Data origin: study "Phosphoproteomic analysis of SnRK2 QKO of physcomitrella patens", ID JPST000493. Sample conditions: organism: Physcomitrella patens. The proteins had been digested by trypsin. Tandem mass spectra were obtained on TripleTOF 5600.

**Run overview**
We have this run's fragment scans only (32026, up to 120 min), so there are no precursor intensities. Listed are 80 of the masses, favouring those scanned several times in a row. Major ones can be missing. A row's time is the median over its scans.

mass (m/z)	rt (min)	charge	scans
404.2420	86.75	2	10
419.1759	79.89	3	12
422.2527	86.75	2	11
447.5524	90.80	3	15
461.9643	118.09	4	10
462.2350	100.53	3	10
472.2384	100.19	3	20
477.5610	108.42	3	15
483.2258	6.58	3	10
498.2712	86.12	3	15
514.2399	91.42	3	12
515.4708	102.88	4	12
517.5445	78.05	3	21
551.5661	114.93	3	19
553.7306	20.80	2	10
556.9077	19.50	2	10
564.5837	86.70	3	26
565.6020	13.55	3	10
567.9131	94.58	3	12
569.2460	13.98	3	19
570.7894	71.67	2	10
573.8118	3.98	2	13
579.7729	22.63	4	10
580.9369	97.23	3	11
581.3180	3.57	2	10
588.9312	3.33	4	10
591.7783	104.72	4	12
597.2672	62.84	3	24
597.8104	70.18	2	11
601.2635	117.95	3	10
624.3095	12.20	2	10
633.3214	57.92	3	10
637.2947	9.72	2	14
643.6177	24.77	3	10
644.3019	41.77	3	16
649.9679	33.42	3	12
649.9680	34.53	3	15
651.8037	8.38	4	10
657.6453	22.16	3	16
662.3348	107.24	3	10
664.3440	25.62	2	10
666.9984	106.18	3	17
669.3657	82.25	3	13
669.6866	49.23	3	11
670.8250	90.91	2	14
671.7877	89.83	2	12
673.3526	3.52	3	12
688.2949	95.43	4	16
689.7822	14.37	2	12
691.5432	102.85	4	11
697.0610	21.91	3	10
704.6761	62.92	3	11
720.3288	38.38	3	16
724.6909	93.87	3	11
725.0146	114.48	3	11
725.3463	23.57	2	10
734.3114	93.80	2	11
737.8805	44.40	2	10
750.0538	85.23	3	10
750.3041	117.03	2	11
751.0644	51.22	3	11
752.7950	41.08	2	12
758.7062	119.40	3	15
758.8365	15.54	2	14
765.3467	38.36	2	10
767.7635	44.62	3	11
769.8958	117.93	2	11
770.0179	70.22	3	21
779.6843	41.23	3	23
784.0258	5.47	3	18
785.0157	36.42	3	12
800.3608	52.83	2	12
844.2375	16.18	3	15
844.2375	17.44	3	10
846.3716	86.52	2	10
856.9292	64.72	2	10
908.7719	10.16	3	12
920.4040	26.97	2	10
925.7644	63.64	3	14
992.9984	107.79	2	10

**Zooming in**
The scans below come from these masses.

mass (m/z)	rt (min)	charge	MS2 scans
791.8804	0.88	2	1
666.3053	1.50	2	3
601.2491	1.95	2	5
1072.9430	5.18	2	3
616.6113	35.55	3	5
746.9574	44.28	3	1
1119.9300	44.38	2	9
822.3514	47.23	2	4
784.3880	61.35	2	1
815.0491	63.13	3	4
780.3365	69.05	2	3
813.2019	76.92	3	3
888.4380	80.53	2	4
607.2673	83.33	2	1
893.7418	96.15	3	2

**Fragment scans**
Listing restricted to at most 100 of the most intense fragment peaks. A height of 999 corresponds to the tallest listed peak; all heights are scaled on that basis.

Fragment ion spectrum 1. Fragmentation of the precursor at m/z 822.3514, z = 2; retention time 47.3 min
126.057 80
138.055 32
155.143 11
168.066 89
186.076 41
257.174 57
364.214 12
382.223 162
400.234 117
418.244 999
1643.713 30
Explained peaks: no assignments
Peptide matches: {"SNSVHES[Phospho]TENLYAL": "20%", "SNS[Phospho]VHESTENLYAL": "15%", "S[Phospho]NSVHESTENLYAL": "15%", "SNSVHEST[Phospho]ENLYAL": "10%"}
Same sequence; the site is what is uncertain.

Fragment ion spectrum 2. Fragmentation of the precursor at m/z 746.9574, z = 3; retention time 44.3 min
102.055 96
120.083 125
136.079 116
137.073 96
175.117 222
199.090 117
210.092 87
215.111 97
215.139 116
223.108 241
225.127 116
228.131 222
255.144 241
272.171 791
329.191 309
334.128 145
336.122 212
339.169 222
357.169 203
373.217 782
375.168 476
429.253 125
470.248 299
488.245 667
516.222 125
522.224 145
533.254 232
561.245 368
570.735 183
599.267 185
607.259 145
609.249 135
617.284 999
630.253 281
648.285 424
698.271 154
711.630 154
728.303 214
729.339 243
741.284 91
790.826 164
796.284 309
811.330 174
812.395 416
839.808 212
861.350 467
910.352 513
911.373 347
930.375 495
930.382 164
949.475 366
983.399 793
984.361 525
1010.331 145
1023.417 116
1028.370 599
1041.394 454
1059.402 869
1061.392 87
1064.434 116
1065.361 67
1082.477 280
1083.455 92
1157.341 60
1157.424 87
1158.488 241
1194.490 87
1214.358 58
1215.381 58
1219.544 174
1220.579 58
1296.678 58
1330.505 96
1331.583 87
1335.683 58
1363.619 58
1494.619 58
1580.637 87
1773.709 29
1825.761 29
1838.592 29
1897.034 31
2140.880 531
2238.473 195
Explained peaks:
y1	175.12
y2	272.17
y3	373.22
y4	488.25
y5	617.28
y7	861.35
y8	1028.37
y13++	796.28
y14++	839.81
b2	228.13
b3	375.17
b4	561.25
b5	648.29
b6	811.33
b8	983.40
b9	1082.48
y2-NH3	255.14
y5-H2O	599.27
y6-H2O	728.30
y8-H3PO4	930.38
y8-H2O	1010.33
y9-H3PO4	1059.40
y10-H3PO4	1158.49
y14-H3PO4	1580.64
y14-H3PO4++	790.83
b9-H2O	1064.43
b10-NH3	1194.49
a4	533.25
precursor-NH3+++	741.28
E immonium	102.06
Peptide matches: {"LNM[Oxidation]WSYGDVES[Phospho]DEEDTPR": "99%"}

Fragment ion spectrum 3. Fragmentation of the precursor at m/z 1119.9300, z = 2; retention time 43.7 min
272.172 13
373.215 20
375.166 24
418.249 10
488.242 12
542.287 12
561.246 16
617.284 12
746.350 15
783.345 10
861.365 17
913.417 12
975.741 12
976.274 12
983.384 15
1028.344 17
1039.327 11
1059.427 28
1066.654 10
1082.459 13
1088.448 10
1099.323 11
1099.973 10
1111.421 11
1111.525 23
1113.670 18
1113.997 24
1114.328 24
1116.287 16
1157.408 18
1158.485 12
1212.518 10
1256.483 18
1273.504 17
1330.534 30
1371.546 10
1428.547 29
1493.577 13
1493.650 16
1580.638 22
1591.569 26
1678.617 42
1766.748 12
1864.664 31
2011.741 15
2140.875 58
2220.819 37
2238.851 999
The same neutral mass as scan 2, at another charge. Recurring here: that scan's b4, b8, b9, y2, y3, y4, y5 and y7.
Explained peaks:
y2	272.17
y3	373.22
y4	488.24
y5	617.28
y7	861.37
y8	1028.34
y9	1157.41
y10	1256.48
y13	1591.57
y14	1678.62
y15	1864.66
y16	2011.74
b3	375.17
b4	561.25
b8	983.38
b9	1082.46
y9-H3PO4	1059.43
y10-H3PO4	1158.49
y11-H3PO4	1273.50
y12-H3PO4	1330.53
y13-H3PO4	1493.58
y14-H3PO4	1580.64
y15-H3PO4	1766.75
precursor-NH3++	1111.42
precursor	2238.85
Peptide matches: {"LNM[Oxidation]WSYGDVES[Phospho]DEEDTPR": "99%"}

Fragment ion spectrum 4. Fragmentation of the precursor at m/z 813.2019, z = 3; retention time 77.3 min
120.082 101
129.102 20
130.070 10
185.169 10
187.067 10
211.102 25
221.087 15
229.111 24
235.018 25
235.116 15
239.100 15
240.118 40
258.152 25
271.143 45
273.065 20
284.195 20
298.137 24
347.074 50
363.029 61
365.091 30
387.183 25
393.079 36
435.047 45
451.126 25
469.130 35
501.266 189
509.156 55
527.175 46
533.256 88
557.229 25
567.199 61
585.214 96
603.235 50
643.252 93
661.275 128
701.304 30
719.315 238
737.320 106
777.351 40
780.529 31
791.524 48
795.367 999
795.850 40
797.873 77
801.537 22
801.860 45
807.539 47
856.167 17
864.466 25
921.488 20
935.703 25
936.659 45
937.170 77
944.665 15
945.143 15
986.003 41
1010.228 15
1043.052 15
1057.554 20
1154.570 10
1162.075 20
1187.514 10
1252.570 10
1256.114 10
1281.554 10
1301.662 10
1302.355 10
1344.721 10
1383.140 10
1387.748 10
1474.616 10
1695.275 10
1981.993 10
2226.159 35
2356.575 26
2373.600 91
Explained peaks: no assignments
Peptide matches: unassigned

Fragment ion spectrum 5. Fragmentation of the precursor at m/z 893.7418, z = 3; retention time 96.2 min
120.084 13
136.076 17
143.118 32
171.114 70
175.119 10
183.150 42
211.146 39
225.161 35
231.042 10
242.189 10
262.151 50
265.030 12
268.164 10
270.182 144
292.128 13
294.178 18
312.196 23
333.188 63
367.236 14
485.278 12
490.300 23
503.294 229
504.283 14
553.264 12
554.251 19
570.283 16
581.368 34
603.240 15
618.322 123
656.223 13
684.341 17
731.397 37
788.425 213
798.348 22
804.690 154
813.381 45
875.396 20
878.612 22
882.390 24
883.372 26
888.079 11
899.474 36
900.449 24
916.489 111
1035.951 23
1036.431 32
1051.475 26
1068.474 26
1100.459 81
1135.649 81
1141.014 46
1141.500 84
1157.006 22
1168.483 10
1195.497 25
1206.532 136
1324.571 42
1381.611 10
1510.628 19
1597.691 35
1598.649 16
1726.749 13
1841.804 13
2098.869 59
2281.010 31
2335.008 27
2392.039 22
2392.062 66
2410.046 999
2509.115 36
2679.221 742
Explained peaks:
y1	175.12
y2	262.15
y3	333.19
y5	503.29
y6	618.32
y7	731.40
y8	788.43
y9	916.49
y10	1324.57
y11	1510.63
y12	1597.69
y13	1726.75
y17	2098.87
y18++	1100.46
y19++	1157.01
y20	2410.05
y21	2509.12
b2	171.11
b3	270.18
b4	367.24
b6	581.37
y5-H2O	485.28
y9-NH3	899.47
y20-H2O	2392.04
a2	143.12
a3	242.19
precursor-NH3+++	888.08
precursor	2679.22
PL-CO internal	183.15
PL internal	211.15
Peptide matches: {"GLVPLTGSNNESWC[Glutathione]QGLDGLASR": "90%"}

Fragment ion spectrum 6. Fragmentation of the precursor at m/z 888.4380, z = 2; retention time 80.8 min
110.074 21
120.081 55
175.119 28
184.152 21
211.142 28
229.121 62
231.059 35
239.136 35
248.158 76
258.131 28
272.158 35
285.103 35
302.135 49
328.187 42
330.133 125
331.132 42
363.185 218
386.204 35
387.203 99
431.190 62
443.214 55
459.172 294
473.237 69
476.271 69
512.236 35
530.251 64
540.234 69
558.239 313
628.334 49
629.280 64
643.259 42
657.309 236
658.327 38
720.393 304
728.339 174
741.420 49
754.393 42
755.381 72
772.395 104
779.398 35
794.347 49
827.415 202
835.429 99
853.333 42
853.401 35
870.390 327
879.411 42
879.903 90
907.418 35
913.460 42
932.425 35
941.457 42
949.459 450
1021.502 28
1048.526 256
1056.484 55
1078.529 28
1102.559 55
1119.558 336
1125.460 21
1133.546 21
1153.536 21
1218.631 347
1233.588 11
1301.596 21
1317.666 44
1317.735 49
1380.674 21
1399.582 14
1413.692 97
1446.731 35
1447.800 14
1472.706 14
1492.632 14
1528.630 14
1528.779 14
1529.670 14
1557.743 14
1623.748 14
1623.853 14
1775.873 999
Explained peaks:
y2	248.16
y3	363.19
y4	476.27
y6	720.39
y7	835.43
y8	949.46
y9	1048.53
y10	1119.56
y11	1218.63
y13	1446.73
b2	231.06
b3	330.13
b4	459.17
b5	558.24
b6	657.31
b7	728.34
b8	827.42
b9	941.46
b10	1056.48
b11	1153.54
b13	1413.69
y8-NH3	932.43
y10-NH3	1102.56
y14-NH3	1528.78
b5-H2O	540.23
a3	302.14
a9	913.46
precursor	1775.87
VEV internal	328.19
DVEV internal	443.21
DPFI internal	473.24
F immonium	120.08
Peptide matches: {"DDVEVVAVNDPFIDTK": "99%"}

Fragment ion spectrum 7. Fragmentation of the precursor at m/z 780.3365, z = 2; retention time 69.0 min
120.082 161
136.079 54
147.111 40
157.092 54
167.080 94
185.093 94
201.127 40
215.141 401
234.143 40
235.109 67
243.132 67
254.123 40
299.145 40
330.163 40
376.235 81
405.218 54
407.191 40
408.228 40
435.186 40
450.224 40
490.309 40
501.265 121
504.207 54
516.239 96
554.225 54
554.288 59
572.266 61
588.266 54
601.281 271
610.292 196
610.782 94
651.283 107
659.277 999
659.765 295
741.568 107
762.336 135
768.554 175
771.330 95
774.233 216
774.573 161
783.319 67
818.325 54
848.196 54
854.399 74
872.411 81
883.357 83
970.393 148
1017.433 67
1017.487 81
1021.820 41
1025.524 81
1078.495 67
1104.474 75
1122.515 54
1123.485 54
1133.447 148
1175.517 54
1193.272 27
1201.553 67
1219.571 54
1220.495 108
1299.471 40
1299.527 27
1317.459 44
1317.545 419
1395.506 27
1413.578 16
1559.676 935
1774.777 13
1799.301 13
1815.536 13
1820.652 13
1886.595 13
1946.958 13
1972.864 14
Explained peaks:
y1	147.11
y2	234.14
y7	883.36
y8	970.39
y9	1133.45
y10	1220.50
y11	1317.55
y11++	659.28
b2	243.13
b12	1413.58
y8-H3PO4	872.41
y10-H3PO4	1122.52
y11-H3PO4	1219.57
y11-H2O	1299.53
y11-H3PO4++	610.29
b5-H2O	572.27
a2	215.14
precursor-H2O++	771.33
precursor	1559.68
PSYS internal	435.19
F immonium	120.08
Peptide matches: {"EIPSYSSFTS[Phospho]FSK": "45%", "EIPSYSS[Phospho]FTSFSK": "25%", "EIPSYSSFT[Phospho]SFSK": "20%", "EIPSYSSFTSFS[Phospho]K": "5%"}
Same sequence; the site is what is uncertain.

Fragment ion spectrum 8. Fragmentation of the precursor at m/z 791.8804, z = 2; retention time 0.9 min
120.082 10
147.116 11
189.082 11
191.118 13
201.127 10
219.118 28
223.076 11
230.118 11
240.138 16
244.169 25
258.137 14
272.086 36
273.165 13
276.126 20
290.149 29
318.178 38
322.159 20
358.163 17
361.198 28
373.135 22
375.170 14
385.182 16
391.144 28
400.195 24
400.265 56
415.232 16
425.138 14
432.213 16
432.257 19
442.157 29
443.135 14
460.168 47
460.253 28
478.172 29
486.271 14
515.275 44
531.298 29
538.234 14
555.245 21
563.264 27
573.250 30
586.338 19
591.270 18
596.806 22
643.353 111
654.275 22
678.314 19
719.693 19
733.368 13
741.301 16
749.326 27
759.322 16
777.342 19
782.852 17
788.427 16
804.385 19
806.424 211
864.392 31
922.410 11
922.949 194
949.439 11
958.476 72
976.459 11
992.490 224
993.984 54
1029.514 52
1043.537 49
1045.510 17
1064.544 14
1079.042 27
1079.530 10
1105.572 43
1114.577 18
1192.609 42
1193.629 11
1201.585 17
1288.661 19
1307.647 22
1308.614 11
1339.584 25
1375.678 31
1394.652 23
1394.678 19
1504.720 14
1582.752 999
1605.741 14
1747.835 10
Explained peaks:
y2	244.17
y3	400.27
y5	586.34
y6	643.35
y7	806.42
y8	992.49
y9	1105.57
y10	1192.61
y10++	596.81
y11	1307.65
y12	1394.68
b4	391.14
b5	478.17
b6	591.27
b7	777.34
b12	1339.58
b4-H2O	373.14
b5-H2O	460.17
b6-H2O	573.25
b7-H2O	759.32
b8-H2O	922.41
a6	563.26
precursor	1582.75
GADR internal	400.20
Peptide matches: {"STSDSIWYGADRPK": "99%"}

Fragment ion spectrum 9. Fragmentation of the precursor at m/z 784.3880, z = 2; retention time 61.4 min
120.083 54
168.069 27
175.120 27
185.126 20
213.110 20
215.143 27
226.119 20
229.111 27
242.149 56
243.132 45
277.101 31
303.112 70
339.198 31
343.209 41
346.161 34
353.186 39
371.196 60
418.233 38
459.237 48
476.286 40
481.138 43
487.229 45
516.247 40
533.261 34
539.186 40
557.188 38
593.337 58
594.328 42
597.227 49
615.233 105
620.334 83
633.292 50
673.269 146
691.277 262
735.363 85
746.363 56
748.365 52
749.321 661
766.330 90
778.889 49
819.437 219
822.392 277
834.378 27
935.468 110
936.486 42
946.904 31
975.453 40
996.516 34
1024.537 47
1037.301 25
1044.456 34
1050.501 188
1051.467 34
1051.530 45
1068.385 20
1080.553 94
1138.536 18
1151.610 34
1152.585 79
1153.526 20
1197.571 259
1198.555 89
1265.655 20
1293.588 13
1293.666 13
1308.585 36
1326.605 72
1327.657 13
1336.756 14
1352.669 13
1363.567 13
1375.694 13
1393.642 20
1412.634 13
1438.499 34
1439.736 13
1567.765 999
Explained peaks:
y1	175.12
y4	476.29
y6	620.33
y7	735.36
y8	822.39
y9	935.47
y10	1050.50
y11	1197.57
y12	1326.61
b3	242.15
b4	371.20
b6	633.29
b7	746.36
b14	1393.64
y9-H2O++	459.24
y12-H2O	1308.59
b4-H2O	353.19
F immonium	120.08
Peptide matches: {"GALEFDLSDGSSTIR": "90%"}

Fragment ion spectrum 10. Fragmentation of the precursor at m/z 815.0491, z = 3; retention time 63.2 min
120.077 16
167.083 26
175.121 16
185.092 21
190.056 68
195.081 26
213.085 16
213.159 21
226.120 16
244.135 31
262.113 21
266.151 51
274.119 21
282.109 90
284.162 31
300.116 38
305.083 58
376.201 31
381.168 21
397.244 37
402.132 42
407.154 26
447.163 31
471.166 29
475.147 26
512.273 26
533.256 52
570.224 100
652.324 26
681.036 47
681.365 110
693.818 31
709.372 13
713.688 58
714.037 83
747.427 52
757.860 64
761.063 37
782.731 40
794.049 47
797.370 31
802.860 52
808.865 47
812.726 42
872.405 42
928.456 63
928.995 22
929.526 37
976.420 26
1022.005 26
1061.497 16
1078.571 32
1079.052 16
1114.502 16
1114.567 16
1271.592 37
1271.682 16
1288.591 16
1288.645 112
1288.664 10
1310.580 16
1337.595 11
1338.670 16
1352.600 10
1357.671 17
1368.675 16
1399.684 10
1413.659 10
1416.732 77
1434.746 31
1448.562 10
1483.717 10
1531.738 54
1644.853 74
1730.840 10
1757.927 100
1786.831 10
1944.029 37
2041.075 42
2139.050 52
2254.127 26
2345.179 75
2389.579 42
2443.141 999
Explained peaks:
y1	175.12
y11++	693.82
y12++	757.86
y18	2139.05
y19	2254.13
b1	190.06
b2	305.08
b3	402.13
b16++	928.46
y11-H3PO4	1288.65
y12-H3PO4	1416.73
y13-H3PO4	1531.74
y14-H3PO4	1644.85
y15-H3PO4	1757.93
y16-H3PO4++	929.00
y17-H3PO4	1944.03
y18-H3PO4	2041.08
y19-H3PO4++	1078.57
b4-H2O	471.17
b5-H2O	570.22
precursor	2443.14
PSV-H2O internal	266.15
PSV internal	284.16
Peptide matches: {"[Acetyl]-M[Oxidation]DPSVLLDKPNSTRENVFS[Phospho]R": "45%", "[Acetyl]-M[Oxidation]DPSVLLDKPNS[Phospho]TRENVFSR": "35%", "[Acetyl]-M[Oxidation]DPSVLLDKPNST[Phospho]RENVFSR": "20%"}
Same sequence; the site is what is uncertain.

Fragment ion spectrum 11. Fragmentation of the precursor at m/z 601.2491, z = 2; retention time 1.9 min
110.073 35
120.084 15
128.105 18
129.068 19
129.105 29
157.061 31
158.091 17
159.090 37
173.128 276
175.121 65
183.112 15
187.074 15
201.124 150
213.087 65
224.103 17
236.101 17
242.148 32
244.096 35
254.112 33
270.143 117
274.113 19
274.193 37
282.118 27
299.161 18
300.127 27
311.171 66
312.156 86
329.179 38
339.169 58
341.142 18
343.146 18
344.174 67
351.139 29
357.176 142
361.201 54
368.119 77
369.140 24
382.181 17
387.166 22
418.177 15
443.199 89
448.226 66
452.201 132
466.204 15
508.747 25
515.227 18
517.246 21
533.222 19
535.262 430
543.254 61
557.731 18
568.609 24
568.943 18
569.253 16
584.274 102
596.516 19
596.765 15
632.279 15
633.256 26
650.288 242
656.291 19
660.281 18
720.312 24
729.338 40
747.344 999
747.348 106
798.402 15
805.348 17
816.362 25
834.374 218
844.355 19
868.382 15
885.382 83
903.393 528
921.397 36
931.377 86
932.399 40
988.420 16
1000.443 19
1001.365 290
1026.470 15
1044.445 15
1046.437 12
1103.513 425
Explained peaks:
y1	175.12
y2	361.20
y3	448.23
y4	535.26
y5	650.29
y6	747.34
y7	834.37
y8	1001.37
y9++	557.73
b2	201.12
b3	368.12
y1-NH3	158.09
y2-NH3	344.17
y4-H2O	517.25
y5-H2O	632.28
y5-NH3	633.26
y6-H2O	729.34
y7-H2O	816.36
y8-H3PO4	903.39
y8-H3PO4++	452.20
y9-H3PO4++	508.75
b2-H2O	183.11
b3-H3PO4	270.14
b4-H3PO4	357.18
b6-H3PO4	569.25
b7-H3PO4	656.29
a2	173.13
PD internal	213.09
W immonium	159.09
Peptide matches: {"SLS[Phospho]SPDSSWR": "99%"}

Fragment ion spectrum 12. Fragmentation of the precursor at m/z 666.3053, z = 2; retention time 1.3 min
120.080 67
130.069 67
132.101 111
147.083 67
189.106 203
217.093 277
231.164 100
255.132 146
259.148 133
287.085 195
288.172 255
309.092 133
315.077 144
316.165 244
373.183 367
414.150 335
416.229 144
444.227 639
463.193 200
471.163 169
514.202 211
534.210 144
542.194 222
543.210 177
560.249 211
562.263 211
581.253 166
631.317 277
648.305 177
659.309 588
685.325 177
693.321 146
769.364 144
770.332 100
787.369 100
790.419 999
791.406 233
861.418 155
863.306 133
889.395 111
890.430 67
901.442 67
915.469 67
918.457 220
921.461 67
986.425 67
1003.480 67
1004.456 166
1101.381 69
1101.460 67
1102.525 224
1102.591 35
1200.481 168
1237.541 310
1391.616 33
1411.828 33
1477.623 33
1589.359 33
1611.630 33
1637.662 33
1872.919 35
Explained peaks:
y1	132.10
y8	790.42
y10	918.46
b2	315.08
b3	414.15
b4	471.16
b5	542.19
b11	1101.46
y10-NH3	901.44
b2-H3PO4	217.09
b3-H3PO4	316.17
b4-H3PO4	373.18
b5-H3PO4	444.23
b8-H3PO4	685.33
b11-H3PO4	1003.48
b12-H3PO4	1102.53
a2	287.09
PSGFGN internal	560.25
F immonium	120.08
Peptide matches: {"S[Phospho]FVGAPSGFGNVL": "99%"}

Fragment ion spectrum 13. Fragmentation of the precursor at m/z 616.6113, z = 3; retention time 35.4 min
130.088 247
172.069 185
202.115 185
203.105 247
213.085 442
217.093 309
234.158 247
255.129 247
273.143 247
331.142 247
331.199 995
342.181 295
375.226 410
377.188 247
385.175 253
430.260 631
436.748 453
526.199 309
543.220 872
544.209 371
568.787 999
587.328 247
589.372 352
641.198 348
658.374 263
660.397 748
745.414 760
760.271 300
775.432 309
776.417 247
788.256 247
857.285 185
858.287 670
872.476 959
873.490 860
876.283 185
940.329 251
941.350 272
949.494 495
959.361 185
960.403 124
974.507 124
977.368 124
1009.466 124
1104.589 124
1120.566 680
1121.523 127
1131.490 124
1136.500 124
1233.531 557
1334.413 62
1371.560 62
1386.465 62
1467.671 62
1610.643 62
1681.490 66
Explained peaks:
y5	589.37
y6	660.40
y7	775.43
y8	872.48
y8++	436.75
b5	641.20
b6	788.26
b5-H3PO4	543.22
b7-H2O	857.29
a6	760.27
TPDA internal	385.18
Peptide matches: {"RDS[Phospho]SDFSTPDATISLR": "50%", "RDSS[Phospho]DFSTPDATISLR": "40%"}
Same sequence; the site is what is uncertain.

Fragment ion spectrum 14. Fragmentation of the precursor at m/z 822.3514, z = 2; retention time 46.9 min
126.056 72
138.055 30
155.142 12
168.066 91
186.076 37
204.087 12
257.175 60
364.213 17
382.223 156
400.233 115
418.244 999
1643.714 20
Explained peaks: no assignments
Peptide matches: {"SNSVHES[Phospho]TENLYAL": "20%", "SNS[Phospho]VHESTENLYAL": "15%", "S[Phospho]NSVHESTENLYAL": "10%", "SNSVHEST[Phospho]ENLYAL": "10%"}
Same sequence; the site is what is uncertain.

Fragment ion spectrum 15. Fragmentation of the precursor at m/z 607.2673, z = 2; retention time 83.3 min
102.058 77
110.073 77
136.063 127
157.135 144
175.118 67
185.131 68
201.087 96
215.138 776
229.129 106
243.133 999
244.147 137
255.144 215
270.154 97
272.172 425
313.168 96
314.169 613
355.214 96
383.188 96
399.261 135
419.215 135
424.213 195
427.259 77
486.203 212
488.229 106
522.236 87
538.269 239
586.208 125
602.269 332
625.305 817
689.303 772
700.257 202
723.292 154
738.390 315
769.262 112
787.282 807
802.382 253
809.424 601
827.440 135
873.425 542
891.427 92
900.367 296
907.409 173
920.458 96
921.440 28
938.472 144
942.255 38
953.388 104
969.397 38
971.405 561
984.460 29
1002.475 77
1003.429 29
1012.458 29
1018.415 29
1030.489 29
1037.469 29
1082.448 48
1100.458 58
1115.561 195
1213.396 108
Explained peaks:
y1	175.12
y2	272.17
y3	419.22
y4	586.21
y5	700.26
y6	787.28
y7	900.37
y8	971.41
y8++	486.20
y9	1100.46
b2	243.13
b3	314.17
b4	427.26
y2-NH3	255.14
y4-H3PO4	488.23
y5-H3PO4	602.27
y6-H3PO4	689.30
y6-H2O	769.26
y7-H3PO4	802.38
y8-H3PO4	873.43
y8-CH4SO	907.41
y8-H2O	953.39
y9-H3PO4	1002.48
y9-H2O	1082.45
a2	215.14
a4	399.26
AL-CO internal	157.14
AL internal	185.13
EA internal	201.09
Peptide matches: {"LEALSNS[Phospho]M[Oxidation]PR": "99%"}

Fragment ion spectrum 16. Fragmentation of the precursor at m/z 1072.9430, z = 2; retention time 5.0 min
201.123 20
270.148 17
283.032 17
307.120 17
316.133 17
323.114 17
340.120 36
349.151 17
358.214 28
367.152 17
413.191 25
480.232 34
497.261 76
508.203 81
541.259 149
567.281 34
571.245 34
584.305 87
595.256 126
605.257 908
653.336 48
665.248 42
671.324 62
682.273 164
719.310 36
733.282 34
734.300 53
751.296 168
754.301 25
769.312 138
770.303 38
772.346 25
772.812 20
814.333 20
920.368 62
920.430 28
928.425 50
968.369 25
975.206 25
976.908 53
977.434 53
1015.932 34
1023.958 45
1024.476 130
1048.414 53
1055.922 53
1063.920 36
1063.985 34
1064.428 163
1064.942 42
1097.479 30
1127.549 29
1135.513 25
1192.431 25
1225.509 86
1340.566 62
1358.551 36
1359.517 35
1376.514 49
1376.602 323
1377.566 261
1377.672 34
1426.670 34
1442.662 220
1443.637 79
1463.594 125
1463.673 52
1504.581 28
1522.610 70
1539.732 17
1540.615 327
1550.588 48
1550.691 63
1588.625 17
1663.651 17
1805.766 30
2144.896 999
Explained peaks:
y3	340.12
y5	508.20
y6	605.26
y7	719.31
y9	920.37
y15	1376.60
y16	1463.59
b2	201.12
b5	595.26
b6	682.27
b7	769.31
b13	1225.51
b16	1540.62
b19	1805.77
y6-CH4SO	541.26
y15-H2O	1358.55
b3-H3PO4	270.15
b6-H3PO4	584.31
b6-NH3	665.25
b7-H3PO4	671.32
b7-H2O	751.30
b13-H3PO4	1127.55
b16-H3PO4	1442.66
b16-H2O	1522.61
b17-H3PO4	1539.73
precursor-H3PO4++	1023.96
precursor-H2O++	1063.92
precursor-NH3++	1064.43
PAM[Oxidation] internal	316.13
Peptide matches: {"SLS[Phospho]NLSSPSGSGANSNPPAM[Oxidation]SS": "80%", "S[Phospho]LSNLSSPSGSGANSNPPAM[Oxidation]SS": "5%"}
Same sequence; the site is what is uncertain.

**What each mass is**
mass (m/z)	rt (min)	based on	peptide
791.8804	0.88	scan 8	STSDSIWYGADRPK
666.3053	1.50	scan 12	S[Phospho]FVGAPSGFGNVL
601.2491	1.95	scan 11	SLS[Phospho]SPDSSWR
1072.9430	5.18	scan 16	SLS[Phospho]NLSSPSGSGANSNPPAM[Oxidation]SS (site uncertain)
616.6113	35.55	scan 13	RDS[Phospho]SDFSTPDATISLR (site uncertain)
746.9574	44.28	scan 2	LNM[Oxidation]WSYGDVES[Phospho]DEEDTPR
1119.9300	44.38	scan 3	LNM[Oxidation]WSYGDVES[Phospho]DEEDTPR
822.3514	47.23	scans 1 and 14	SNSVHES[Phospho]TENLYAL (only a guess)
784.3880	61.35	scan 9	GALEFDLSDGSSTIR
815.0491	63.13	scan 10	[Acetyl]-M[Oxidation]DPSVLLDKPNSTRENVFS[Phospho]R (site uncertain)
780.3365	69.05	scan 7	EIPSYSSFTS[Phospho]FSK (site uncertain)
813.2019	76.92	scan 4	no label
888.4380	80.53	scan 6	DDVEVVAVNDPFIDTK
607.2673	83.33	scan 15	LEALSNS[Phospho]M[Oxidation]PR
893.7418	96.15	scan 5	GLVPLTGSNNESWC[Glutathione]QGLDGLASR